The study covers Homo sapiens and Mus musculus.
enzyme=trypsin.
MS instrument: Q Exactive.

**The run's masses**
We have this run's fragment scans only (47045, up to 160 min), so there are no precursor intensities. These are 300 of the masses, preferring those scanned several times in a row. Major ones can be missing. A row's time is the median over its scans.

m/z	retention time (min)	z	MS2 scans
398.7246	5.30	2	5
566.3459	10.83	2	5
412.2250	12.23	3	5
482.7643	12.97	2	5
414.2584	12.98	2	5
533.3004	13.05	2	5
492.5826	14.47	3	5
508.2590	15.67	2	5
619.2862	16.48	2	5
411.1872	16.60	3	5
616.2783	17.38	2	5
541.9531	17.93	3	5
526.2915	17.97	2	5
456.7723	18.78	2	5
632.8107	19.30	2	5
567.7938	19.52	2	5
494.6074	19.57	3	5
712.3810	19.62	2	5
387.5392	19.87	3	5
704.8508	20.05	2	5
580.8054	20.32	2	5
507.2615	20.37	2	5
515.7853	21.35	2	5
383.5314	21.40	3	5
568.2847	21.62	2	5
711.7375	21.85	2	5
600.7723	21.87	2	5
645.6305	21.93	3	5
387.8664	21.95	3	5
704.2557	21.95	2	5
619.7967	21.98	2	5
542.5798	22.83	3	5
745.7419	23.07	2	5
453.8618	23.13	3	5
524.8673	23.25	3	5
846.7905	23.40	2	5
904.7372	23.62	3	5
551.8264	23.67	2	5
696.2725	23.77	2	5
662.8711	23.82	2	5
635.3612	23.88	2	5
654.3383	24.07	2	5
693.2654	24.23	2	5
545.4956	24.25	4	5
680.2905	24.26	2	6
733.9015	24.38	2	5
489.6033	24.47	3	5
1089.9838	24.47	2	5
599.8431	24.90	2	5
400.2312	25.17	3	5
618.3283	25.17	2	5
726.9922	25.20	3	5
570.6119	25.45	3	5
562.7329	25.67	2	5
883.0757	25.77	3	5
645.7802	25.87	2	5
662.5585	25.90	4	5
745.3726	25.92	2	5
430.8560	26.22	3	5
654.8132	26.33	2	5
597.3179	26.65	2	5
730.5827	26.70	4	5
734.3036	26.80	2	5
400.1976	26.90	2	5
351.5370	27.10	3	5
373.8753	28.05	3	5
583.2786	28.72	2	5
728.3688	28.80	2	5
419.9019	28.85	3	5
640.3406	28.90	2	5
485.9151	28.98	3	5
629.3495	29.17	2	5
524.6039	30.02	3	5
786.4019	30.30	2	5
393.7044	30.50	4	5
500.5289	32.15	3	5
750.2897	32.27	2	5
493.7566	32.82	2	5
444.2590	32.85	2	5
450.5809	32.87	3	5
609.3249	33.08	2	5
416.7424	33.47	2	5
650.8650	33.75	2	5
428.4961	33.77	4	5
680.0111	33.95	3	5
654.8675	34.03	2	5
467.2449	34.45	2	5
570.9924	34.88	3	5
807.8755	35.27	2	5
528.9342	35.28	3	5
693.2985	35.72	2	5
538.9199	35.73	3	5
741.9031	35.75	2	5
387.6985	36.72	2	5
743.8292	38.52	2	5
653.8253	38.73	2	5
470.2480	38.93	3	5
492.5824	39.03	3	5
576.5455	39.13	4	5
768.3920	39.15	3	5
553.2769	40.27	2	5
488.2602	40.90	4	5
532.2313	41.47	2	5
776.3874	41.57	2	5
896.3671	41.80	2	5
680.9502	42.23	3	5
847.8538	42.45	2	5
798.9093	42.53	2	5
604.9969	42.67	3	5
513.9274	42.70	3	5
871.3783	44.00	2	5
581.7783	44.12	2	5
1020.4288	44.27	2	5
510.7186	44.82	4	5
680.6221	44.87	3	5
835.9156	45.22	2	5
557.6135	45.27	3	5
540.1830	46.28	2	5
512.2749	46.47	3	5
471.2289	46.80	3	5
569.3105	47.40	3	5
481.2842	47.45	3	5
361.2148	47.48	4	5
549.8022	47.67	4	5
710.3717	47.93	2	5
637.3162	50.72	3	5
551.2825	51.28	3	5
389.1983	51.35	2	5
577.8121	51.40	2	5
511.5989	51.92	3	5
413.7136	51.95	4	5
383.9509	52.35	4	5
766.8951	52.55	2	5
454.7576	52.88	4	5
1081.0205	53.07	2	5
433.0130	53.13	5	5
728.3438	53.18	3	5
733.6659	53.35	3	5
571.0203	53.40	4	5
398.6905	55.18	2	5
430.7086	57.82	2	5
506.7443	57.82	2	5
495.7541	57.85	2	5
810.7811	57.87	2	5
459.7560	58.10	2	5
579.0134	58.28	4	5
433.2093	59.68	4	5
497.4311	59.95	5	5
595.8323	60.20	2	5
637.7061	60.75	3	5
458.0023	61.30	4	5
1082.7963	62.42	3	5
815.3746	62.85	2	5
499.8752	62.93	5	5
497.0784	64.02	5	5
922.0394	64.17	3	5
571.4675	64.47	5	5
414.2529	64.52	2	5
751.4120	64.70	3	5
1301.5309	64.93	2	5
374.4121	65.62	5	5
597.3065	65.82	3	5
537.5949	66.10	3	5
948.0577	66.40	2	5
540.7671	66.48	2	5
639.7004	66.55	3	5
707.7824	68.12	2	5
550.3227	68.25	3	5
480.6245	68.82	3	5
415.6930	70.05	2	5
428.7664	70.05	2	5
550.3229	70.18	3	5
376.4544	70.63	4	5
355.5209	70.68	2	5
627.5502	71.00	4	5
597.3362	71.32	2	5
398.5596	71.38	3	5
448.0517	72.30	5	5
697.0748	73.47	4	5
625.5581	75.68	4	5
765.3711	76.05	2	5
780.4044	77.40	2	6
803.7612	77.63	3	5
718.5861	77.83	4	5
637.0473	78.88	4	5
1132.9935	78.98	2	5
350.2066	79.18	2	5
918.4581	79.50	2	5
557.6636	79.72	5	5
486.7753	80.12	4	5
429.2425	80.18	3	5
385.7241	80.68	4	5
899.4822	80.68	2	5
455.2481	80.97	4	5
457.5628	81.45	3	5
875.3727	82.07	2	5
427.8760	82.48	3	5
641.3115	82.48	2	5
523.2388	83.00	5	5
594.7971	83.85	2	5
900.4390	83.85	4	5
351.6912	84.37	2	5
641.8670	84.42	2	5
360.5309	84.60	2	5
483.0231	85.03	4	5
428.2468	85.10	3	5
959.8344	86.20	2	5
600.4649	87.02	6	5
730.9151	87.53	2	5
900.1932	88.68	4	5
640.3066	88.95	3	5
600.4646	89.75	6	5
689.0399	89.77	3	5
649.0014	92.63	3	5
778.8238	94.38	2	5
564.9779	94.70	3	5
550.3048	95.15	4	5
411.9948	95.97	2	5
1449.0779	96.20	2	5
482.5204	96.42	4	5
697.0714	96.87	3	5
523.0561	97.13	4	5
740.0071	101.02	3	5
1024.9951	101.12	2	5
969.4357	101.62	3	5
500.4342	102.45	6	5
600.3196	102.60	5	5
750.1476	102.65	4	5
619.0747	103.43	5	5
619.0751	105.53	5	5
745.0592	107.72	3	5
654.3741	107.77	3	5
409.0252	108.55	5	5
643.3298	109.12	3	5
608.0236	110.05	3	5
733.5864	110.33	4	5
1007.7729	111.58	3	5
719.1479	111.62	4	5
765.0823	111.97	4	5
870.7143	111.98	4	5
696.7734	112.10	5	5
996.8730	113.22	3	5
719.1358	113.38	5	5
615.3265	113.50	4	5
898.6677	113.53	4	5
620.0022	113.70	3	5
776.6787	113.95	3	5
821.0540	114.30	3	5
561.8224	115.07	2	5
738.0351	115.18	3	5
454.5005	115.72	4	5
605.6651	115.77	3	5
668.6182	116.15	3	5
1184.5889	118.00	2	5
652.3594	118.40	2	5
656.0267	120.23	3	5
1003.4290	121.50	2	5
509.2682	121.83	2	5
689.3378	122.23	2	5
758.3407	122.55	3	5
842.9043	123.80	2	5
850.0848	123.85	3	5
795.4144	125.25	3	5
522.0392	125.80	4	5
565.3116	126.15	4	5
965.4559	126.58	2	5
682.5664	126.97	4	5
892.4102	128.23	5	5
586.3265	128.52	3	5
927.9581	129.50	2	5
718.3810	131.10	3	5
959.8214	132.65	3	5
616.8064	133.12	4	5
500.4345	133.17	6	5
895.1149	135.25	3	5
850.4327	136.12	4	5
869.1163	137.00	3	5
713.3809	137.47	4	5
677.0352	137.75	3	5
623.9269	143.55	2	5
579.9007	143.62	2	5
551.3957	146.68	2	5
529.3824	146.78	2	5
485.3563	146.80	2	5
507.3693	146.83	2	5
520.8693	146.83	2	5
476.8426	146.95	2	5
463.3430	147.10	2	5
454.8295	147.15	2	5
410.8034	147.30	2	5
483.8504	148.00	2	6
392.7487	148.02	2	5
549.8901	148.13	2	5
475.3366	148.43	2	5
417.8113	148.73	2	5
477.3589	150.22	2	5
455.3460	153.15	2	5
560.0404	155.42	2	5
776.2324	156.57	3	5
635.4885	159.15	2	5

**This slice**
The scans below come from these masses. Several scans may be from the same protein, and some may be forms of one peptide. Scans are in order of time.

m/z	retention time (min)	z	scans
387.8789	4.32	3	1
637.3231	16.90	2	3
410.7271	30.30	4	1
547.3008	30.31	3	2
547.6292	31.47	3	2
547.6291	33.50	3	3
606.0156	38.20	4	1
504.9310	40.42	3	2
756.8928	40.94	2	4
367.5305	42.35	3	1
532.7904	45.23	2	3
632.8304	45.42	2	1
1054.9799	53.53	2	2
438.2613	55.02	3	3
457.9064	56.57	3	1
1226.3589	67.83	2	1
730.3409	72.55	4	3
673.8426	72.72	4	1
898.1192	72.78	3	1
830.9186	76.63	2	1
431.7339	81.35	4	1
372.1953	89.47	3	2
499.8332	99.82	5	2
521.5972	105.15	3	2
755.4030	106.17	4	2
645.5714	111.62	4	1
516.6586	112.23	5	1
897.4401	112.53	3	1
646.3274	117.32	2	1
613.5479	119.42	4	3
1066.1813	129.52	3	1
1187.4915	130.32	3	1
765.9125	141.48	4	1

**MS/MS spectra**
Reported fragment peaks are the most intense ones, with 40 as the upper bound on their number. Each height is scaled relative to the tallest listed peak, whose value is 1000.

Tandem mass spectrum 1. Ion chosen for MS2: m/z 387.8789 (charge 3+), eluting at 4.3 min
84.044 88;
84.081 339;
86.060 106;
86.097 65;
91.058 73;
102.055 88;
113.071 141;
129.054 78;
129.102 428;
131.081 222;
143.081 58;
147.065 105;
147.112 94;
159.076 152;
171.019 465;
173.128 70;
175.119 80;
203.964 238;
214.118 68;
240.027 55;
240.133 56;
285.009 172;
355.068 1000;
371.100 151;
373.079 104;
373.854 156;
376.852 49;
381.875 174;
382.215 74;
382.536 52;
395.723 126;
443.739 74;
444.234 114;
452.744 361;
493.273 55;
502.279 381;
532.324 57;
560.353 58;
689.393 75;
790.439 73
Likeliest peptide: GTVNTEEKRK - confident
From: RNA-binding protein 25 (RBM25, P49756)
Peaks accounted for:
y1-H2O	129.102
y8²⁺	502.279
y7²⁺	452.744
imm(K-NH3)	84.081
a2	131.081
p-H2O³⁺	381.875
b2	159.076
y6²⁺	395.723
y7-NH3²⁺	444.234
y1	147.112
imm(E)	102.055
imm(E-H2O)	84.044
y5	689.393
y7-H2O²⁺	443.739
y6	790.439
y4	560.353
b3-H2O	240.133
y8-H2O²⁺	493.273

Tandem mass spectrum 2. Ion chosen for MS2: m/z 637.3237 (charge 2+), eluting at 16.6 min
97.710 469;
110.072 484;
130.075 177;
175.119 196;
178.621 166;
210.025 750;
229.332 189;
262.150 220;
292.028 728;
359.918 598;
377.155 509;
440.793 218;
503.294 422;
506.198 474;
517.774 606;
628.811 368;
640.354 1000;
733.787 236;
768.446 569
Likeliest peptide: [-17.0265]-QQHEKHLQSR - confident
From: PAX3- and PAX7-binding protein 1 (PAXBP1, Q9Y5B6)
Peaks accounted for:
y5	640.354
y8²⁺	517.774
y6	768.446
b3	377.155
imm(H)	110.072
b4	506.198
y4	503.294
p-NH3²⁺	628.811
y2	262.150
y1	175.119

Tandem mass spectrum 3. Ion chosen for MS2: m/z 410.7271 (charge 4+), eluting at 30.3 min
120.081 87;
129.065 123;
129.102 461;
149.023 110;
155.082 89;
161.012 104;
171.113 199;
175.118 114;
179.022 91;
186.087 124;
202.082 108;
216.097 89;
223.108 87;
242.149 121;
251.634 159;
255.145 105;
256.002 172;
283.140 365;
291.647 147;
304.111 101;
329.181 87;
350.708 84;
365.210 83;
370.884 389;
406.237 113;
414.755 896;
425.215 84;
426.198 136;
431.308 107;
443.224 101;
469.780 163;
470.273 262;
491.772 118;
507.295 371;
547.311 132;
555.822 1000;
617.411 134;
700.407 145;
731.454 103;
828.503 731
Likeliest peptide: LGASNSPGQPNSVKRK - confident
From: RNA-binding protein 25 (RBM25, P49756)
Peaks accounted for:
y10²⁺	555.822
y7²⁺	414.755
y7	828.503
y1-H2O	129.102
y10³⁺	370.884
y9²⁺	507.295
int PGQ	283.140
y8-NH3²⁺	470.273
b2	171.113
y8-H2O²⁺	469.780
b5-NH3	426.198
y5	617.411
y10-NH3²⁺	547.311
int GQ	186.087
int GA	129.065
b3	242.149
int SN	202.082
y3	431.308
y6	731.454
b5	443.224
int GAS	216.097
int PG	155.082
b4	329.181
b5-H2O	425.215

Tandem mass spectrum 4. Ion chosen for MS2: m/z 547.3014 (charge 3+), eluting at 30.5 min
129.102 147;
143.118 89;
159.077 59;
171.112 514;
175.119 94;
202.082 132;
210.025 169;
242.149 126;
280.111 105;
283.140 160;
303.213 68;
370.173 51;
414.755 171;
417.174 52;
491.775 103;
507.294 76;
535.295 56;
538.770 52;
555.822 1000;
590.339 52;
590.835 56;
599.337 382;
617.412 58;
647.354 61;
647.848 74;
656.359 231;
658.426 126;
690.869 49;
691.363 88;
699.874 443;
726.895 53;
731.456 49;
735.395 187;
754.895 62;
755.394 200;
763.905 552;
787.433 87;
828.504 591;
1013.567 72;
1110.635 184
The same neutral mass as scan 3, at another charge and at about the same time. Shared peaks include scan 3's b2, b3, y5, y6, y7, y7²⁺, y9²⁺ and y10²⁺.
Likeliest peptide: LGASNSPGQPNSVKRK - confident
From: RNA-binding protein 25 (RBM25, P49756)
Peaks accounted for:
y10²⁺	555.822
y7	828.504
y15²⁺	763.905
b2	171.112
y13²⁺	699.874
y11²⁺	599.337
y12²⁺	656.359
y15-NH3²⁺	755.394
y14²⁺	735.395
y10	1110.635
y7²⁺	414.755
int PGQ	283.140
y1-H2O	129.102
int SN	202.082
b3	242.149
a2	143.118
y13-NH3²⁺	691.363
y9²⁺	507.294
y12-NH3²⁺	647.848
y2	303.213
y15-H2O²⁺	754.895
y12-H2O²⁺	647.354
int AS	159.077
y5	617.412
int SPGQ	370.173
y13-H2O²⁺	690.869
y6	731.456

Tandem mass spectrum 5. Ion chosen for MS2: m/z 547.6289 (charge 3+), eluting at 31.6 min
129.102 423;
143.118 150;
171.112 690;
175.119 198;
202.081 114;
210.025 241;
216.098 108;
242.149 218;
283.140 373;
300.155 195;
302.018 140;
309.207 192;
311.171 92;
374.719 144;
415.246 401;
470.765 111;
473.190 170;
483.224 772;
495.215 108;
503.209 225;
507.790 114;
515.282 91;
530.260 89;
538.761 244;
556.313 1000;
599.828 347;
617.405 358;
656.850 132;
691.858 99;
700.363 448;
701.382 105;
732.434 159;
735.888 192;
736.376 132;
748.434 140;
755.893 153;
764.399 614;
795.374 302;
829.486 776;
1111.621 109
Compared with scan 4, this peptide measures about 0.98 Da heavier. Recurring here: that scan's b2, b3 and y5. Moved by the same mass, divided by the ion's charge: that scan's y6 to 732.434, y7 to 829.486, y7²⁺ to 415.246, y9²⁺ to 507.790, y10 to 1111.621.
Likeliest peptide: LGASNSPGQPN[+0.9840]SVKRK - confident
From: RNA-binding protein 25 (RBM25, P49756)
Peaks accounted for:
y10²⁺	556.313
y7	829.486
b2	171.112
y15²⁺	764.399
y13²⁺	700.363
y1-H2O	129.102
y7²⁺	415.246
int PGQ	283.140
y5	617.405
y11²⁺	599.828
b3	242.149
y5²⁺	309.207
y14²⁺	735.888
y6	732.434
a2	143.118
y12²⁺	656.850
int SN	202.081
y9²⁺	507.790
y8-NH3²⁺	470.765
y10	1111.621
int GAS	216.098
int PGQPN[+0.9840]	495.215
y13-NH3²⁺	691.858
b4-H2O	311.171
b6	530.260

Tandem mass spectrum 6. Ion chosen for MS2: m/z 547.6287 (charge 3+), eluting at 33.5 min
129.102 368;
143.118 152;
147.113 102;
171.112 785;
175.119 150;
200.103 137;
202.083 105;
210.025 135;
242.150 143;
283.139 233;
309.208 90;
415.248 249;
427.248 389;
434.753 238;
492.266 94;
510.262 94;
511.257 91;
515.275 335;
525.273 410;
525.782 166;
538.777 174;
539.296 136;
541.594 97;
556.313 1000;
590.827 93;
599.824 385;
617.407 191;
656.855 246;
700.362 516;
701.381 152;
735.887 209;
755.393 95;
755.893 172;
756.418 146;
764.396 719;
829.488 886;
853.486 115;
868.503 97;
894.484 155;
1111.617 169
The same precursor as scan 5, but 2 min later. Shared peaks include that scan's y7²⁺, y10, y10²⁺, y11²⁺, y12²⁺, y13²⁺, y14²⁺ and y15²⁺.
Likeliest peptide: LGASNSPGQPN[+0.9840]SVKRK - confident
From: RNA-binding protein 25 (RBM25, P49756)
Peaks accounted for:
y10²⁺	556.313
y7	829.488
b2	171.112
y15²⁺	764.396
y13²⁺	700.362
y11²⁺	599.824
y1-H2O	129.102
y7²⁺	415.248
y12²⁺	656.855
int PGQ	283.139
y14²⁺	735.887
y5	617.407
y15-H2O²⁺ M+1	755.893
y10	1111.617
a2	143.118
b3	242.150
int SN	202.083
y1	147.113
y15-H2O²⁺	755.393
y11-H2O²⁺	590.827
y5²⁺	309.208

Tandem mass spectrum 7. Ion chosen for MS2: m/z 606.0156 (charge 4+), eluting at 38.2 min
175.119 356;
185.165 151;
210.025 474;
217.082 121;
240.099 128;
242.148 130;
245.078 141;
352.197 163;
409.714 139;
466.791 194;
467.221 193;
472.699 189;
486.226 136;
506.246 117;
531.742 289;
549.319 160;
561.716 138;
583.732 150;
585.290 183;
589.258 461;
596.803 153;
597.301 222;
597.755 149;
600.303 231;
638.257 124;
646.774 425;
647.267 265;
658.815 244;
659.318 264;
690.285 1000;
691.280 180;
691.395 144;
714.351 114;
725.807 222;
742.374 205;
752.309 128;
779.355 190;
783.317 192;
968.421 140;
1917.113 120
Likeliest peptide: LVREDENDASDDEDDDEKRR - confident
From: PAX3- and PAX7-binding protein 1 (PAXBP1, Q9Y5B6)
Peaks accounted for:
y11²⁺	690.285
y9²⁺	589.258
y10²⁺	646.774
y1	175.119
y8²⁺	531.742
y12²⁺	725.807
b6	742.374
y7²⁺	467.221
y13²⁺	783.317
y5²⁺	352.197
a2	185.165
int ED	245.078
y6²⁺	409.714
b8²⁺	486.226
y10-NH3²⁺	638.257
int ED-CO	217.082

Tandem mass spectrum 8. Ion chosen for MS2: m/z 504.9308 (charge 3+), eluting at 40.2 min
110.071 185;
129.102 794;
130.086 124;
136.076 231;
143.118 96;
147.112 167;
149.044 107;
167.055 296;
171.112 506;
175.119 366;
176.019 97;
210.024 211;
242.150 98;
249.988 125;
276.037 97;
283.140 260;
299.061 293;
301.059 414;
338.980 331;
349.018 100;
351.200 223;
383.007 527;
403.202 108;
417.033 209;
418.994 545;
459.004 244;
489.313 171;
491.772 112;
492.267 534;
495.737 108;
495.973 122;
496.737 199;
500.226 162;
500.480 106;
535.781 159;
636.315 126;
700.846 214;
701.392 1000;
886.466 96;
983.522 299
Relative to scan 6, this peptide measures about 128.09 Da lighter. Recurring here: that scan's b2 and b3. Moved by the same mass, divided by the ion's charge: that scan's y5 to 489.313 (y4 here), y7 to 701.392 (y6 here), y7²⁺ to 351.200 (y6²⁺ here), y10 to 983.522 (y9 here), y10²⁺ to 492.267 (y9²⁺ here).
Likeliest peptide: LGASNSPGQPN[+0.9840]SVKR - confident
From: RNA-binding protein 25 (RBM25, P49756)
Peaks accounted for:
y6	701.392
y9²⁺	492.267
b2	171.112
y1	175.119
y9	983.522
int PGQ	283.140
y6²⁺	351.200
y4	489.313
y10²⁺	535.781
y12²⁺	636.315
b3	242.150
a2	143.118
y8	886.466

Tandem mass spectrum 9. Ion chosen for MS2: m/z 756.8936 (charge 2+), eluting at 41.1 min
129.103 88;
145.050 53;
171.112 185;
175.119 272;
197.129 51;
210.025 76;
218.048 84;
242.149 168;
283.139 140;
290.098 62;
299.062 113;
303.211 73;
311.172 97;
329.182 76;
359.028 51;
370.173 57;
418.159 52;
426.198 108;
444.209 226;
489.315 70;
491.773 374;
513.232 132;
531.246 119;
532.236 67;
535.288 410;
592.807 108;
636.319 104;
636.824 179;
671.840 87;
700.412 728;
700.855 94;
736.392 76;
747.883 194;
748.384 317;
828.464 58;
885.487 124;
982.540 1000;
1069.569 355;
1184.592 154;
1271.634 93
Same neutral mass as scan 8, in a different charge state. A modification may sit on another residue here, which would move the fragments between the two sites. Shared peaks include scan 8's b2, b3, y1, y4 and y12²⁺.
Likeliest peptide: LGASN[+0.9840]SPGQPNSVKR - confident
From: RNA-binding protein 25 (RBM25, P49756)
Peaks accounted for:
y9	982.540
y6	700.412
y10²⁺	535.288
y9²⁺	491.773
y10	1069.569
p-NH3²⁺	748.384
y1	175.119
b5	444.209
p-H2O²⁺	747.883
b2	171.112
b3	242.149
y11	1184.592
int PGQ	283.139
b6-H2O	513.232
y8	885.487
b6	531.246
b5-H2O	426.198
y11²⁺	592.807
y12²⁺	636.319
b4-H2O	311.172
y12	1271.634
y13²⁺	671.840
b4	329.182
y2	303.211
y4	489.315
int SN[+0.9840]S	290.098
y7	828.464
int SPGQ	370.173

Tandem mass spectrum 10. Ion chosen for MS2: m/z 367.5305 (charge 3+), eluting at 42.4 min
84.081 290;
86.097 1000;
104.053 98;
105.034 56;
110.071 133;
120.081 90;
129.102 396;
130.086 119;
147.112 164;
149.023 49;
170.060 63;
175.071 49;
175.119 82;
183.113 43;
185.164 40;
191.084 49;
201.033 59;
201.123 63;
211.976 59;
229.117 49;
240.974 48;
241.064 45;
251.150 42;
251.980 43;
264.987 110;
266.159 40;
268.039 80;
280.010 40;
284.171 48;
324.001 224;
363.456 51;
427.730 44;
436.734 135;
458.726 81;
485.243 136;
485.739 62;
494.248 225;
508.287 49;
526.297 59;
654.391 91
Likeliest peptide: LDSMKELHK - confident
From: PAX3- and PAX7-binding protein 1 (PAXBP1, Q9Y5B6)
Peaks accounted for:
imm(L/I)	86.097
y1-H2O	129.102
imm(K-NH3)	84.081
y8²⁺	494.248
y1	147.112
y8-H2O²⁺	485.243
y7²⁺	436.734
imm(H)	110.071
y1-NH3	130.086
imm(M)	104.053
y5	654.391
a2	201.123
y8-NH3²⁺	485.739
y4	526.297
b2	229.117
y4-H2O	508.287
y2	284.171
y7-H2O²⁺	427.730
int LH	251.150
y2-H2O	266.159

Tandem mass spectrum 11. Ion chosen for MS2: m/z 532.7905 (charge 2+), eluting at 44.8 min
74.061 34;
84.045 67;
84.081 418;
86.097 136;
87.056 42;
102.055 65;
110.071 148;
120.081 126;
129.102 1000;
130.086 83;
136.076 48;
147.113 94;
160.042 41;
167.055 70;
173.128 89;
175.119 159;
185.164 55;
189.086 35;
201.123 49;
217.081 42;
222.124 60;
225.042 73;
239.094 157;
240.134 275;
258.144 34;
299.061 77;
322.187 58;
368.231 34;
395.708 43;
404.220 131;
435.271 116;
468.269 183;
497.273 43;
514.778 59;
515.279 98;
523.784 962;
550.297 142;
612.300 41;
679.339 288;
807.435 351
Likeliest peptide: EKKEDIFR - confident
From: RNA-binding protein 25 (RBM25, P49756)
Peaks accounted for:
p-H2O²⁺	523.784
imm(K-NH3)	84.081
y6	807.435
y5	679.339
b2-H2O	240.134
y7²⁺	468.269
y1	175.119
y4	550.297
imm(L/I)	86.097
y6²⁺	404.220
imm(F)	120.081
y3	435.271
b4	515.279
imm(E-H2O)	84.045
a1	102.055
y2	322.187
y6-NH3²⁺	395.708
b4-H2O	497.273
b5-H2O	612.300
b2	258.144
b3-H2O	368.231

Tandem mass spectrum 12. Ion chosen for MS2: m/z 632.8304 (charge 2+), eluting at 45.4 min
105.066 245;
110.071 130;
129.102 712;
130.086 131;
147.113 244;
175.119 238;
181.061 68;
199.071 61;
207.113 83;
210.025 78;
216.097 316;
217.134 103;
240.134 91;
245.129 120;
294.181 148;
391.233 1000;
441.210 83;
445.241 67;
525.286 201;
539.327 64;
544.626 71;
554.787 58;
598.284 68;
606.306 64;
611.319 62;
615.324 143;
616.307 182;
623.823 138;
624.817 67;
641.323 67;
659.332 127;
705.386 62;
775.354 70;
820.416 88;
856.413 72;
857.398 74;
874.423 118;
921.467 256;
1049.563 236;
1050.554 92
Likeliest peptide: SQKTDNTVPFK - confident
From: PAX3- and PAX7-binding protein 1 (PAXBP1, Q9Y5B6)
Peaks accounted for:
y3	391.233
y1-H2O	129.102
b2	216.097
y8	921.467
y1	147.113
y9	1049.563
y9²⁺	525.286
y2	294.181
p-H2O²⁺	623.823
y1-NH3	130.086
int PF	245.129
b8	874.423
int PF-CO	217.134
y7	820.416
b8-NH3	857.398
b8-H2O	856.413
b7	775.354
b4	445.241
y6	705.386
b2-NH3	199.071

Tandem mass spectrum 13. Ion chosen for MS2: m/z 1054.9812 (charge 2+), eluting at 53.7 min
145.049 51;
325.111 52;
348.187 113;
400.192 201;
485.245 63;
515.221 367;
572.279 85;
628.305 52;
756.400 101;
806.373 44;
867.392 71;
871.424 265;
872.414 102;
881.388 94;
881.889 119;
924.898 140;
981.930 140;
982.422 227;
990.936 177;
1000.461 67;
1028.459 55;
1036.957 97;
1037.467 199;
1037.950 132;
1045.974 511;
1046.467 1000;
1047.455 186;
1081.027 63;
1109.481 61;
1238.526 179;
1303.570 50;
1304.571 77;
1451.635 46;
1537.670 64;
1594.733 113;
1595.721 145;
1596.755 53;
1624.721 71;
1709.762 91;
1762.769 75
Likeliest peptide: RQDDIKDESSEFSSHSNK - confident
From: PAX3- and PAX7-binding protein 1 (PAXBP1, Q9Y5B6)
Peaks accounted for:
p-NH3²⁺	1046.467
p-H2O²⁺	1045.974
b4	515.221
b7	871.424
b3	400.192
y11	1238.526
b17²⁺	981.930
b16²⁺	924.898
b15²⁺ M+1	881.889
y3	348.187
y14	1594.733
b6	756.400
b15²⁺	881.388
y15	1709.762
y5	572.279
b11 M+1	1304.571
b14	1624.721
b8	1000.461
b13	1537.670
y4	485.245
y10	1109.481
b5	628.305
b11	1303.570
y7	806.373

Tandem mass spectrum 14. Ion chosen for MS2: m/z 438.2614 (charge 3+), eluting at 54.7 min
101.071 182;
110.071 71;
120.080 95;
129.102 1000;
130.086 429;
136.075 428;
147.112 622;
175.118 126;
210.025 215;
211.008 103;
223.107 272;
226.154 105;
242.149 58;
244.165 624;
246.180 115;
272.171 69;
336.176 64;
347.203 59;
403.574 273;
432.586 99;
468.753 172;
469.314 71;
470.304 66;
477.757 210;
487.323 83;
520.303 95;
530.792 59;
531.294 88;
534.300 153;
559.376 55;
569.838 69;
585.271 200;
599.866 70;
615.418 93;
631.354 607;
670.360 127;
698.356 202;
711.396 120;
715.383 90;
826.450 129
Likeliest peptide: NARENIKQIVK - confident
From: PAX3- and PAX7-binding protein 1 (PAXBP1, Q9Y5B6)
Peaks accounted for:
y1-H2O	129.102
y4²⁺	244.165
y1	147.112
y1-NH3	130.086
b8²⁺	477.757
b6	698.356
b5	585.271
imm(Q)	101.071
b8-H2O²⁺	468.753
b9²⁺	534.300
b7	826.450
a6	670.360
y2	246.180
p-NH3³⁺	432.586
y5	615.418
y4	487.323
y4-H2O	469.314
y10²⁺	599.866
int QI	242.149

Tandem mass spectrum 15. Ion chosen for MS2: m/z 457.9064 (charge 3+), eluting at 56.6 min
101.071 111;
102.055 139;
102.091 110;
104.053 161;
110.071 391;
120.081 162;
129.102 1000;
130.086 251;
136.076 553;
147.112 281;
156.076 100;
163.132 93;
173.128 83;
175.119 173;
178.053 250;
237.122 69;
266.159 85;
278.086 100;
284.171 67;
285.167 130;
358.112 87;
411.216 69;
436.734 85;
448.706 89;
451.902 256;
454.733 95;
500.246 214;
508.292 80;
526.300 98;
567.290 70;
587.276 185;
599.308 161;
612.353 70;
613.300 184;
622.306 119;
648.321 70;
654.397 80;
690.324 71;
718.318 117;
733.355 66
Relative to scan 10, this peptide measures about 271.13 Da heavier. Shared peaks include that scan's y1, y2, y4, y5 and y7²⁺. Shifted by that mass: that scan's b2 to 500.246 (b4 here).
Likeliest peptide: DRLDSMKELHK - confident
From: PAX3- and PAX7-binding protein 1 (PAXBP1, Q9Y5B6)
Peaks accounted for:
y1-H2O	129.102
imm(H)	110.071
y1	147.112
p-H2O³⁺	451.902
y1-NH3	130.086
b4	500.246
b5	587.276
b10²⁺	613.300
imm(M)	104.053
imm(E)	102.055
b6	718.318
y4	526.300
y2-H2O	266.159
y7²⁺	436.734
y4-H2O	508.292
y5	654.397
a6	690.324
y2	284.171

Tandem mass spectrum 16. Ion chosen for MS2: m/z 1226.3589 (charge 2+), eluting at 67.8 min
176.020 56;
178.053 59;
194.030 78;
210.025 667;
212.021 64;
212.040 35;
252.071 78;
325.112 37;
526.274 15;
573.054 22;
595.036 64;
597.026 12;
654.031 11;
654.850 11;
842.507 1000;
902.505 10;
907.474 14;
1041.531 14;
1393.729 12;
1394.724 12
Likeliest peptide: no reliable match

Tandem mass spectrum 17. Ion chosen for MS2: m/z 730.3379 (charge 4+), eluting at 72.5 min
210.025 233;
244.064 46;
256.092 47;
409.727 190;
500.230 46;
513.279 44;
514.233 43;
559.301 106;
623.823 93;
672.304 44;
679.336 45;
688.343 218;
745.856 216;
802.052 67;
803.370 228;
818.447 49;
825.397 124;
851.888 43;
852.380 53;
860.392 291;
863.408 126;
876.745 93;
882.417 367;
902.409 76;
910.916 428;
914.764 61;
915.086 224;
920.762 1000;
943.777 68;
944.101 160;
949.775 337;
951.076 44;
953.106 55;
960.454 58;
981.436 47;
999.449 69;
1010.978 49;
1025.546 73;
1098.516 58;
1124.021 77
Likeliest peptide: ASN[+0.9840]GNARPETVTNDDEEALDEETKRR - leaning; else ASNGN[+0.9840]ARPETVTNDDEEALDEETKRR - doubtful
Too few site-determining ions to place the modification firmly.
From: RNA-binding protein 25 (RBM25, P49756)
Peaks accounted for, taking the likeliest candidate:
y24³⁺	920.762
y15²⁺	910.916
y23³⁺	882.417
y25³⁺	949.775
y14²⁺	860.392
y13²⁺	803.370
y11²⁺	688.343
y12²⁺	745.856
y6²⁺	409.727
y22³⁺	863.408
y21³⁺	825.397
y9²⁺	559.301
y10²⁺	623.823
y19²⁺	1124.021
y15-NH3²⁺	902.409
b10	999.449
b11	1098.516
y16²⁺	960.454
y6	818.447
y17²⁺	1010.978
b3-H2O	256.092
b10-H2O	981.436
b10²⁺	500.230
y11-H2O²⁺	679.336
b7	672.304

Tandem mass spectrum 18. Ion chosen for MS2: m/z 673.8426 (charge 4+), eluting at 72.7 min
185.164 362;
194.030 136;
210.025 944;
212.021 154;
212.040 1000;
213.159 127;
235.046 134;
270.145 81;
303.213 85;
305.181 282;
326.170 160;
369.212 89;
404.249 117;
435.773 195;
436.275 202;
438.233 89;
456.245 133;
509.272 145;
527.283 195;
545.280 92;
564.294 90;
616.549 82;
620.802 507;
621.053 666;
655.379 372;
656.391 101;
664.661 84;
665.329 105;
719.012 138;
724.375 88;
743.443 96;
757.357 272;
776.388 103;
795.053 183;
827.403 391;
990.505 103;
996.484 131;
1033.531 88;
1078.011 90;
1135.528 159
Likeliest peptide: LVPLDYGEDDKNATKGTVNTEEKR - confident
From: RNA-binding protein 25 (RBM25, P49756)
Peaks accounted for:
y22⁴⁺ M+1	621.053
y22⁴⁺	620.802
y22³⁺	827.403
a2	185.164
y20³⁺	757.357
y21³⁺	795.053
y8³⁺	326.170
y20²⁺	1135.528
y19³⁺	719.012
y18²⁺	996.484
b2	213.159
y6	776.388
y15³⁺	564.294
y19²⁺	1078.011
y7²⁺	438.233
y9	1033.531
y13²⁺	724.375
y2	303.213
y18³⁺	664.661

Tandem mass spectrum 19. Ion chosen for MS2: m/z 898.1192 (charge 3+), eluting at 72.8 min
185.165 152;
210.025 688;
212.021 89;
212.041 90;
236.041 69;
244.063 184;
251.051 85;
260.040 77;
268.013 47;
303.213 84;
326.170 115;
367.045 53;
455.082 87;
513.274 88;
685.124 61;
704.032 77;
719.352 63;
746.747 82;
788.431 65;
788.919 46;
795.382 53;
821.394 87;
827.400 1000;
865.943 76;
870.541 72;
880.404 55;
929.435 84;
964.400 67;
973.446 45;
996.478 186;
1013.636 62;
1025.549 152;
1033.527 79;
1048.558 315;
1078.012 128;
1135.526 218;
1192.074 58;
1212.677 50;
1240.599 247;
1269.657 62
The same neutral mass as scan 18, in a different charge state and at about the same time. Recurring here: scan 18's y2, y9, y18²⁺, y19²⁺, y20²⁺ and y22³⁺.
Likeliest peptide: LVPLDYGEDDKNATKGTVNTEEKR - fairly confident
From: RNA-binding protein 25 (RBM25, P49756)
Peaks accounted for:
y22³⁺	827.400
y22²⁺	1240.599
y20²⁺	1135.526
y18²⁺	996.478
a2	185.165
y19²⁺	1078.012
int PLD	326.170
y2	303.213
y9	1033.527
y14²⁺	788.431
y21²⁺	1192.074

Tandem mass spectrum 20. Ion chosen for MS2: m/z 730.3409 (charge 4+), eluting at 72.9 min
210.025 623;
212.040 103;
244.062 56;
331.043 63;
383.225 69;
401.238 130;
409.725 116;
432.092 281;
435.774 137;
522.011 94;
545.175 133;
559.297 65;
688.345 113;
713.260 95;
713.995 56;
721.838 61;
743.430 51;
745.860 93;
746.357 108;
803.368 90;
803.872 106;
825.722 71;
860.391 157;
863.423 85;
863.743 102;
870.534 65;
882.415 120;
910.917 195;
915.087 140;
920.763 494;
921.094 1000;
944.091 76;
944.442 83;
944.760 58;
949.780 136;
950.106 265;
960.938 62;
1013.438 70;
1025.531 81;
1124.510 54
Likeliest peptide: ASN[+0.9840]GNARPETVTNDDEEALDEETKRR - doubtful; else ASNGN[+0.9840]ARPETVTNDDEEALDEETKRR - doubtful
Too few site-determining ions to place the modification firmly.
From: RNA-binding protein 25 (RBM25, P49756), if the peptide is right
Peaks accounted for, taking the likeliest candidate:
y24³⁺ M+1	921.094
y24³⁺	920.763
y25³⁺ M+1	950.106
y15²⁺	910.917
y14²⁺	860.391
y25³⁺	949.780
y23³⁺	882.415
y6²⁺	409.725
y11²⁺	688.345
y12²⁺ M+1	746.357
y13²⁺ M+1	803.872
y12²⁺	745.860
y13²⁺	803.368
y22³⁺	863.423
y9²⁺	559.297

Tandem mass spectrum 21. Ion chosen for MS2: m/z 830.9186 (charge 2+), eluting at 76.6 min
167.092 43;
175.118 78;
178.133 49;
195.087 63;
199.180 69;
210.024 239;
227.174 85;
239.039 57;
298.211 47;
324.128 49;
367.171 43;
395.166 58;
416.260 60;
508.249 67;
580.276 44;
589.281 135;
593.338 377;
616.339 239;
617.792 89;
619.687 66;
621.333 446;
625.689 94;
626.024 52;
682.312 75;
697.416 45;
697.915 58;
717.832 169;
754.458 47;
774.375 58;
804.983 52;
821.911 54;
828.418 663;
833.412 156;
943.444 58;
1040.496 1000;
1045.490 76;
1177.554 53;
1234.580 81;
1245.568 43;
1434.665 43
Likeliest peptide: LLAEGHPDPDAELQR - confident
From: RNA-binding protein 25 (RBM25, P49756)
Peaks accounted for:
y9	1040.496
y7	828.418
b6	621.333
a6	593.338
y5	616.339
y13²⁺	717.832
b8	833.412
y10²⁺	589.281
y11²⁺	617.792
b2	227.174
y11	1234.580
y1	175.118
b10	1045.490
y12²⁺	682.312
a2	199.180
int GH	195.087
y3	416.260
int AEGH	395.166
y8	943.444
y14²⁺	774.375
p-H2O²⁺	821.911
y10	1177.554
int EGH	324.128
b3	298.211
y10-H2O²⁺	580.276
y13	1434.665
int GH-CO	167.092
b12	1245.568

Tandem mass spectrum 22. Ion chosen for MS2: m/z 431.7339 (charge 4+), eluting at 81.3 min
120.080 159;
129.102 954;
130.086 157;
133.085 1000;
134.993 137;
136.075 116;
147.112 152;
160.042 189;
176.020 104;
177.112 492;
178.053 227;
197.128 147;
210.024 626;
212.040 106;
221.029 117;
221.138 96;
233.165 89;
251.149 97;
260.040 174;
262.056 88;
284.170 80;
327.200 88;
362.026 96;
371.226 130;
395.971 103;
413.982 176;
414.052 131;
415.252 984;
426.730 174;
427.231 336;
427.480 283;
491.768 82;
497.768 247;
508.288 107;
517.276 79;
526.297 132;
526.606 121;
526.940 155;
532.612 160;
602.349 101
Relative to scan 15, the neutral mass is about 352.21 Da heavier. The peaks in common include scan 15's y1, y2 and y4.
Likeliest peptide: [-17.0265]-QLKDRLDSMKELHK - fairly confident
From: PAX3- and PAX7-binding protein 1 (PAXBP1, Q9Y5B6)
Peaks accounted for:
y1-H2O	129.102
b3²⁺	177.112
p-H2O⁴⁺	427.231
p-NH3⁴⁺	427.480
b7²⁺	426.730
y1-NH3	130.086
b13³⁺ M+1	526.940
y1	147.112
a2	197.128
y4	526.297
int KEL	371.226
b13³⁺	526.606
y4-H2O	508.288
y2	284.170

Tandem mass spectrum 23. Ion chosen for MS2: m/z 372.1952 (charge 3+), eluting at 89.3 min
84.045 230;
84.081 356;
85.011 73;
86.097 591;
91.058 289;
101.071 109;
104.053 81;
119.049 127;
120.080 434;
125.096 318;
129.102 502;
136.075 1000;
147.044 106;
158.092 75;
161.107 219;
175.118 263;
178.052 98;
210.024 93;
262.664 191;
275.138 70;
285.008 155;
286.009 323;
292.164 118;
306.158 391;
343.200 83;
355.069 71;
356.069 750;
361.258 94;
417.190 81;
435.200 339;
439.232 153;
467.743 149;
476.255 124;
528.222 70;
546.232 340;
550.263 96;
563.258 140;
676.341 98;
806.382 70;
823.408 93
Likeliest peptide: YKFLQEMR - confident
From: PAX3- and PAX7-binding protein 1 (PAXBP1, Q9Y5B6)
Peaks accounted for:
imm(Y)	136.075
imm(L/I)	86.097
imm(F)	120.080
y2	306.158
imm(K-NH3)	84.081
y4-NH3	546.232
y3	435.200
y1	175.118
imm(E-H2O)	84.045
b3	439.232
y7-NH3²⁺	467.743
y4	563.258
y7²⁺	476.255
b2	292.164
imm(Q)	101.071
y5	676.341
y6	823.408
y3-H2O	417.190
imm(M)	104.053
y1-NH3	158.092
y6-NH3	806.382
b2-NH3	275.138

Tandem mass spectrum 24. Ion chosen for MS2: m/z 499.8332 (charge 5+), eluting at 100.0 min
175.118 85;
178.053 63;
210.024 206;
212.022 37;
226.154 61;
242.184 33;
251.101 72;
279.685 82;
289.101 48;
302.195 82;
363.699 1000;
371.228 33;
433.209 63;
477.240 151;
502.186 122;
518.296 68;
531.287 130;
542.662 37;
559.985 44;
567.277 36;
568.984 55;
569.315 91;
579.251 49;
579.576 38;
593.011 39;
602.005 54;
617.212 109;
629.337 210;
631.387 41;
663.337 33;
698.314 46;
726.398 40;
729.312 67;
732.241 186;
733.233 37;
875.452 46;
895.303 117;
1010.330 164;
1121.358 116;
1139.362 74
Likeliest peptide: LKEFLEDYDDDRDDPKYYR - confident
From: RNA-binding protein 25 (RBM25, P49756)
Peaks accounted for:
y5²⁺	363.699
y4	629.337
int DDDR	502.186
y1	175.118
b4	518.296
y11²⁺	729.312
int PK	226.154
y13³⁺	579.251
b7	875.452
b5	631.387
y5	726.398
b3	371.228
b2	242.184

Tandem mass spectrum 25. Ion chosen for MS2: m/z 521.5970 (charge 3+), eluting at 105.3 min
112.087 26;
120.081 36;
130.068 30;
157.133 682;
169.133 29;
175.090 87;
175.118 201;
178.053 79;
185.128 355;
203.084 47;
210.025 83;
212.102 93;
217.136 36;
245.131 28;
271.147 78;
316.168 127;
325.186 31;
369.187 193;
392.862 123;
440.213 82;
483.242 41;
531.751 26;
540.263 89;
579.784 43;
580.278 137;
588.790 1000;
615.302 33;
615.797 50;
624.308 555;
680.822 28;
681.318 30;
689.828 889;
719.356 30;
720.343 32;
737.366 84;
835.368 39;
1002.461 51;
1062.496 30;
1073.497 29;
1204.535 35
Likeliest peptide: ALMAPNLDSFGRDR - confident
From: PAX3- and PAX7-binding protein 1 (PAXBP1, Q9Y5B6)
Peaks accounted for:
y10²⁺	588.790
y12²⁺	689.828
a2	157.133
y11²⁺	624.308
b2	185.128
y1	175.118
y6²⁺	369.187
y10-NH3²⁺	580.278
b3	316.168
int PN	212.102
y9²⁺	540.263
int MA-CO	175.090
y6	737.366
int PNLD	440.213
y11-NH3²⁺	615.797
int MA	203.084
y10-H2O²⁺	579.784
y8²⁺	483.242
y7-NH3	835.368
imm(F)	120.081
int LM-CO	217.136
y11-H2O²⁺	615.302
y6-NH3	720.343
int PNL	325.186
y6-H2O	719.356
y12-NH3²⁺	681.318
y9-NH3	1062.496
y12-H2O²⁺	680.822
int LM	245.131
y9-NH3²⁺	531.751
imm(R-NH3)	112.087

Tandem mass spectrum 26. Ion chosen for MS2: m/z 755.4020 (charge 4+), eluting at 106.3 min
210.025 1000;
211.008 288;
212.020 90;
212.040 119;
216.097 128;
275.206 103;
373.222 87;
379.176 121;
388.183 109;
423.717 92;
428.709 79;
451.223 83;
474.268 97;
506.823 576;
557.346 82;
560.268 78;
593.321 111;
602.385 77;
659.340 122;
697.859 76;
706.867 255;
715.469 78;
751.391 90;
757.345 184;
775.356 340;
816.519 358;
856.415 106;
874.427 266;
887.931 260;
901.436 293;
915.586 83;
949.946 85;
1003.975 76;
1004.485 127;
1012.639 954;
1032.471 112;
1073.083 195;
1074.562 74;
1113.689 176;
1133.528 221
Relative to scan 12, this peptide measures about 1753.93 Da heavier. Recurring here: scan 12's b2, b7 and b8.
Likeliest peptide: SQKTDNTVPFKTPSNEMTPVTIDLVKK - fairly confident
From: PAX3- and PAX7-binding protein 1 (PAXBP1, Q9Y5B6)
Peaks accounted for:
y9	1012.639
y9²⁺	506.823
y7	816.519
b7	775.356
b8	874.427
b16²⁺	887.931
y19²⁺	1073.083
b7-H2O	757.345
y10	1113.689
b2	216.097
b18²⁺ M+1	1004.485
b7-H2O²⁺	379.176
b7²⁺	388.183
b8-H2O	856.415
y2	275.206
int PFKT	474.268
int PFK	373.222
y8	915.586
y10²⁺	557.346
b8-H2O²⁺	428.709
y6	715.469
b5	560.268
y5	602.385
b18²⁺	1003.975

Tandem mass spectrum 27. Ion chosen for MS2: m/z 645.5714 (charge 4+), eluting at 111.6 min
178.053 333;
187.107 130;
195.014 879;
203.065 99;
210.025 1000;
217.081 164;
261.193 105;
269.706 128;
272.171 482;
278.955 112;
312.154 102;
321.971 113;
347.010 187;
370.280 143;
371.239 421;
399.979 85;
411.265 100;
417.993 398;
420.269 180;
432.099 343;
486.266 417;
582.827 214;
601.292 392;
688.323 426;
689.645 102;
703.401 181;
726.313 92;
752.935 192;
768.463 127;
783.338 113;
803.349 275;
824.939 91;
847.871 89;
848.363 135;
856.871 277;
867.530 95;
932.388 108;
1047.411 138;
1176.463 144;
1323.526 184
Likeliest peptide: KKLPVDSVFNKFEDEDSDDVPR - confident
From: RNA-binding protein 25 (RBM25, P49756)
Peaks accounted for:
y2	272.171
y6	688.323
y3	371.239
y4	486.266
y5	601.292
y14²⁺	856.871
y7	803.349
y11	1323.526
y10	1176.463
b3	370.280
y9	1047.411
y14-NH3²⁺	848.363
int SV	187.107
b7	768.463
y13²⁺	783.338
y8	932.388
int PVD	312.154
int DS	203.065
b8	867.530
y12²⁺	726.313
y14-H2O²⁺	847.871

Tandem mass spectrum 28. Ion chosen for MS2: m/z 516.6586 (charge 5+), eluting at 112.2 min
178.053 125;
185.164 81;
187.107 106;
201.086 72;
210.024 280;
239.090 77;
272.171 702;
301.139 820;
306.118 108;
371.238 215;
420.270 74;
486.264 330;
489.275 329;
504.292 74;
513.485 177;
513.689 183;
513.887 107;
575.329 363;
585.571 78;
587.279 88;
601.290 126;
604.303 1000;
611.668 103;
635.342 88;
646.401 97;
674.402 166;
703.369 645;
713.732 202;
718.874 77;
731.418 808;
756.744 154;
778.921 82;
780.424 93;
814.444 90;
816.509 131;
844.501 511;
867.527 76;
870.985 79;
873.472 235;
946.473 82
Same neutral mass as scan 27, at another charge. Shared peaks include that scan's b8, y2, y3, y4 and y5.
Likeliest peptide: KKLPVDSVFNKFEDEDSDDVPR - fairly confident
From: RNA-binding protein 25 (RBM25, P49756)
Peaks accounted for:
y2	272.171
y4	486.264
y3	371.238
y5	601.290
b16²⁺	946.473
b8	867.527
Another precursor seems to contribute: SRFLAVGLVDNTVR, 3+, precursor 516.30. Ions: y4 489.275, b4 504.292, b5 575.329, y5 604.303, y6 703.369, b7 731.418, b8 844.501, y8 873.472

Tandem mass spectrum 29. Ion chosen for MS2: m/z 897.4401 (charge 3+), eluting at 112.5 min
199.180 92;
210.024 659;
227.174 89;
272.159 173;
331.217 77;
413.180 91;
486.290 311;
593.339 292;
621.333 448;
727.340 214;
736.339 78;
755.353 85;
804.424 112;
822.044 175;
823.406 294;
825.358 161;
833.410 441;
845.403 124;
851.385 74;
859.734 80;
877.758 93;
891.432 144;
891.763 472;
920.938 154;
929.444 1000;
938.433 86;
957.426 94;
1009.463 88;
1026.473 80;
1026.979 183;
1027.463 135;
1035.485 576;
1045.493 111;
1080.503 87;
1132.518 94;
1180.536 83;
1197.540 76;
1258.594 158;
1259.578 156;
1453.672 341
Against scan 21, this peptide measures about 1029.48 Da heavier. The peaks in common include scan 21's b2, b6, b8 and b10. Moved by the same mass, divided by the ion's charge: scan 21's y11²⁺ to 1132.518 (y19²⁺ here).
Likeliest peptide: LLAEGHPDPDAELQRMEQEAERR - fairly confident
From: RNA-binding protein 25 (RBM25, P49756)
Peaks accounted for:
y15²⁺	929.444
y17²⁺	1035.485
p-NH3³⁺	891.763
b6	621.333
b8	833.410
y13²⁺	823.406
a6	593.339
y17-NH3²⁺	1026.979
y21³⁺	822.044
b22²⁺	1258.594
y15-NH3²⁺	920.938
p-H2O³⁺	891.432
b10	1045.493
y19²⁺	1132.518
a2	199.180
b2	227.174
b19²⁺	1080.503
b21²⁺	1180.536
y17-H2O²⁺	1026.473
y22³⁺	859.734
y2	331.217

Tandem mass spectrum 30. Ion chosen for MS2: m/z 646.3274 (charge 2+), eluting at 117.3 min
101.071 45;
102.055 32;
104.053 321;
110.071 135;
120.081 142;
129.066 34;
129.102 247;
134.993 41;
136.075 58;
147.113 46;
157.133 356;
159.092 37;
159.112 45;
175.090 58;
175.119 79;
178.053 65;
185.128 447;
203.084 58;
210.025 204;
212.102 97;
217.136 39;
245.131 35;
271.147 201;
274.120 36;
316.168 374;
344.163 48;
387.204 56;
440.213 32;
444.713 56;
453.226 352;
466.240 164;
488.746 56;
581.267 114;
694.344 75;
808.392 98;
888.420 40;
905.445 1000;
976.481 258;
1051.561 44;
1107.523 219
Compared with scan 25, the neutral mass is about 271.13 Da lighter. Recurring here: that scan's b2, b3 and y1. Shifted by that mass, divided by the ion's charge: scan 25's y6 to 466.240 (y4 here), y10²⁺ to 453.226 (y8²⁺ here), y11²⁺ to 488.746 (y9²⁺ here).
Likeliest peptide: ALMAPNLDSFGR - confident
From: PAX3- and PAX7-binding protein 1 (PAXBP1, Q9Y5B6)
Peaks accounted for:
y8	905.445
b2	185.128
b3	316.168
a2	157.133
y8²⁺	453.226
imm(M)	104.053
y9	976.481
y10	1107.523
y4	466.240
imm(F)	120.081
y5	581.267
y7	808.392
int PN	212.102
y1	175.119
y6	694.344
int MA-CO	175.090
int MA	203.084
y9²⁺	488.746
y8-NH3²⁺	444.713
b4	387.204
y8-NH3	888.420
int LM-CO	217.136
int LM	245.131
int PNLD	440.213

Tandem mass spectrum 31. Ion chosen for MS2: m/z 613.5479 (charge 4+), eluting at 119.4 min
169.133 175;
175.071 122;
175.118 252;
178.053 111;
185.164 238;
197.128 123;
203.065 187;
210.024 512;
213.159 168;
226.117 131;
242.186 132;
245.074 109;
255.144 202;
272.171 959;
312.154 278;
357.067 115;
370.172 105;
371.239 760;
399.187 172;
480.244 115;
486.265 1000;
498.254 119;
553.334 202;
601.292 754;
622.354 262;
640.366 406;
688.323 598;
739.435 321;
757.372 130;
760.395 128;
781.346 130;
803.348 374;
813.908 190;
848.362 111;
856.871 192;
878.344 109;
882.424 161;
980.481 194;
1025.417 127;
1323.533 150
Against scan 27, this peptide measures about 128.09 Da lighter. Recurring here: scan 27's y2, y3, y4, y5, y6, y7, y11 and y14²⁺. Shifted by that mass: scan 27's b3 to 242.186 (b2 here), b7 to 640.366 (b6 here), b8 to 739.435 (b7 here).
Likeliest peptide: KLPVDSVFNKFEDEDSDDVPR - confident
From: RNA-binding protein 25 (RBM25, P49756)
Peaks accounted for:
y4	486.265
y2	272.171
y3	371.239
y5	601.292
y6	688.323
b6	640.366
y7	803.348
b7	739.435
int PVD	312.154
b6-H2O	622.354
y1	175.118
b5	553.334
y2-NH3	255.144
y14²⁺	856.871
int DS	203.065
int PV-CO	169.133
int PVDS	399.187
b15²⁺	882.424
y11	1323.533
b2	242.186
b13²⁺	760.395
int PV	197.128
int DS-CO	175.071
int PVDSV	498.254
y14-NH3²⁺	848.362
int ED	245.074

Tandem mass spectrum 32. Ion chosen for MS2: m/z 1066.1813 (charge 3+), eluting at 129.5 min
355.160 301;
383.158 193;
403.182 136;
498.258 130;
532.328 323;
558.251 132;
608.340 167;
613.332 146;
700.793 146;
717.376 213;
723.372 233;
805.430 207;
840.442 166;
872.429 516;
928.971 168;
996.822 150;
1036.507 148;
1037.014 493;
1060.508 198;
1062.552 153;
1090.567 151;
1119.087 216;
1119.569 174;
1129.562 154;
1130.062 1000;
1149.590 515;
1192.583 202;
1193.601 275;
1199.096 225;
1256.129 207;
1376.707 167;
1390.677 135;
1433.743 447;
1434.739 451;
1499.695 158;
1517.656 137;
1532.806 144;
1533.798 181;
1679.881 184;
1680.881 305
Likeliest peptide: AKENDENC[+57.0215]GPTTTVFVGNISEKASDMLIR - fairly confident
From: RNA-binding protein 25 (RBM25, P49756)
Peaks accounted for:
y10	1149.590
y13 M+1	1434.739
y13	1433.743
y4	532.328
y15 M+1	1680.881
y13²⁺	717.376
y7	805.430
p-NH3³⁺	1060.508
y15	1679.881
y14 M+1	1533.798
y12	1376.707
y15²⁺	840.442
y9	1062.552
b13-H2O²⁺	700.793
y14	1532.806
b14	1517.656
b5	558.251

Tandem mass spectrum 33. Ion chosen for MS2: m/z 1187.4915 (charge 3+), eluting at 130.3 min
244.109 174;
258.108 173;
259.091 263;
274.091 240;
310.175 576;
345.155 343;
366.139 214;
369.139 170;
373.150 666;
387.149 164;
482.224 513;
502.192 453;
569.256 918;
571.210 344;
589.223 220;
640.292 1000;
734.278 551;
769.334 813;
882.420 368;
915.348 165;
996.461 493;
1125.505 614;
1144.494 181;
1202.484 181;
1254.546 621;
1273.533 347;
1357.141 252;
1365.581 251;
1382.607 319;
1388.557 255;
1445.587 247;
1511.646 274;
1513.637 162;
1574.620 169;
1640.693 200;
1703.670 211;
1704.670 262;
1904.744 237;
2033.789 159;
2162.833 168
Likeliest peptide: SDHGSSQNTSMSSIYQNC[+57.0215]AMEVLM[+15.9949]SSC[+57.0215]SQC[+57.0215]R at M+2 - doubtful; else SDHGSSQN[+0.9840]TSMSSIYQNC[+57.0215]AMEVLM[+15.9949]SSC[+57.0215]SQC[+57.0215]R at M+1 - doubtful; else SDHGSSQNTSMSSIYQNC[+57.0215]AM[+15.9949]EVLMSSC[+57.0215]SQC[+57.0215]R at M+2 - doubtful
From: DENN domain-containing protein 4C (DENND4C, Q5VZ89), if the peptide is right
Peaks accounted for, taking the likeliest candidate:
b6	571.210
y13	1574.620

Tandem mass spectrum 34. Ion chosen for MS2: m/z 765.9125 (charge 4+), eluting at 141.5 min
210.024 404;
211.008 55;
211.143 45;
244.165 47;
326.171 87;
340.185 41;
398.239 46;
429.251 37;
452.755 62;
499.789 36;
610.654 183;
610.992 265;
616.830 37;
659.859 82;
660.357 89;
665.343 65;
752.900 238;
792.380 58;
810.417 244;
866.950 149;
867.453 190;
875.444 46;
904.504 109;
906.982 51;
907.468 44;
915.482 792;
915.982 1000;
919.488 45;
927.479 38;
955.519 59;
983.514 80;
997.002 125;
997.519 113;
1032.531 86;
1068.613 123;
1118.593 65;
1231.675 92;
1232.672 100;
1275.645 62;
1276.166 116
Likeliest peptide: IPTAKPELFAYPLDWSIVDSILMERR - fairly confident
From: RNA-binding protein 25 (RBM25, P49756)
Peaks accounted for:
b16²⁺ M+1	915.982
b16²⁺	915.482
y15³⁺ M+1	610.992
y13²⁺	810.417
y12²⁺	752.900
y14²⁺ M+1	867.453
y15³⁺	610.654
y14²⁺	866.950
y16²⁺	997.002
b10	1068.613
y7	904.504
b11 M+1	1232.672
b11	1231.675
y11²⁺ M+1	660.357
int PLD	326.171
y17²⁺	1032.531
y11²⁺	659.859
y9	1118.593
y7²⁺	452.755
y21²⁺	1275.645
b16-NH3²⁺	906.982
int PTAK	398.239
b2	211.143
int PEL	340.185

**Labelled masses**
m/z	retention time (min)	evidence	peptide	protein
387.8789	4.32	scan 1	GTVNTEEKRK	RBM25
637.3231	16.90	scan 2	[-17.0265]-QQHEKHLQSR	PAXBP1
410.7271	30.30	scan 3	LGASNSPGQPNSVKRK	RBM25
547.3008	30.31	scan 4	LGASNSPGQPNSVKRK	RBM25
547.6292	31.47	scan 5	LGASNSPGQPN[+0.9840]SVKRK	RBM25
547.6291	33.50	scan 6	LGASNSPGQPN[+0.9840]SVKRK	RBM25
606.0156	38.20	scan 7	LVREDENDASDDEDDDEKRR	PAXBP1
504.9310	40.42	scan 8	LGASNSPGQPN[+0.9840]SVKR	RBM25
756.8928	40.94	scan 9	LGASN[+0.9840]SPGQPNSVKR	RBM25
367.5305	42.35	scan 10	LDSMKELHK	PAXBP1
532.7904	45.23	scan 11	EKKEDIFR	RBM25
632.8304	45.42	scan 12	SQKTDNTVPFK	PAXBP1
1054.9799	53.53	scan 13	RQDDIKDESSEFSSHSNK	PAXBP1
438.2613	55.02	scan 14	NARENIKQIVK	PAXBP1
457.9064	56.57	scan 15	DRLDSMKELHK	PAXBP1
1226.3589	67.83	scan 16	unknown	-
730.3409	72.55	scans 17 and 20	ASN[+0.9840]GNARPETVTNDDEEALDEETKRR (site uncertain)	RBM25
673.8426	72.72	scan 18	LVPLDYGEDDKNATKGTVNTEEKR	RBM25
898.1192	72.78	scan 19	LVPLDYGEDDKNATKGTVNTEEKR	RBM25
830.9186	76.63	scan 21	LLAEGHPDPDAELQR	RBM25
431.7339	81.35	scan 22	[-17.0265]-QLKDRLDSMKELHK	PAXBP1
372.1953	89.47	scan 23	YKFLQEMR	PAXBP1
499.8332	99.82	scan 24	LKEFLEDYDDDRDDPKYYR	RBM25
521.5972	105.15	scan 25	ALMAPNLDSFGRDR	PAXBP1
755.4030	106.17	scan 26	SQKTDNTVPFKTPSNEMTPVTIDLVKK	PAXBP1
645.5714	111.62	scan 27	KKLPVDSVFNKFEDEDSDDVPR	RBM25
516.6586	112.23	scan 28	KKLPVDSVFNKFEDEDSDDVPR	RBM25
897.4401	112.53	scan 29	LLAEGHPDPDAELQRMEQEAERR	RBM25
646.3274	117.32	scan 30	ALMAPNLDSFGR	PAXBP1
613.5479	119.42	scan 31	KLPVDSVFNKFEDEDSDDVPR	RBM25
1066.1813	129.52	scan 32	AKENDENC[+57.0215]GPTTTVFVGNISEKASDMLIR	RBM25
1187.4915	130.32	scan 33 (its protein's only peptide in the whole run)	SDHGSSQNTSMSSIYQNC[+57.0215]AMEVLM[+15.9949]SSC[+57.0215]SQC[+57.0215]R at M+2 (only a guess)	DENND4C, if the peptide is right (rests on one peptide)
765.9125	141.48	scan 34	IPTAKPELFAYPLDWSIVDSILMERR	RBM25

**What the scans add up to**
- Scans 1, 3, 4, 5, 6, 8, 9, 11, 17, 18, 19, 21, 24, 27, 28, 29, 31, 32 and 34: 13 peptides of RNA-binding protein 25 (RBM25, P49756). These scans cover residues 76-104, 178-203, 239-246, 496-514, 550-572, 672-708, 712-736 and 745-770 of its 843 residues. Scan 20 may belong here too.
- Scans 2, 7, 10, 12, 13, 14, 15, 22, 23, 25, 26 and 30: 12 peptides of PAX3- and PAX7-binding protein 1 (PAXBP1, Q9Y5B6). These scans cover residues 253-272, 367-407, 411-420, 441-448, 487-518 and 877-887 of its 917 residues.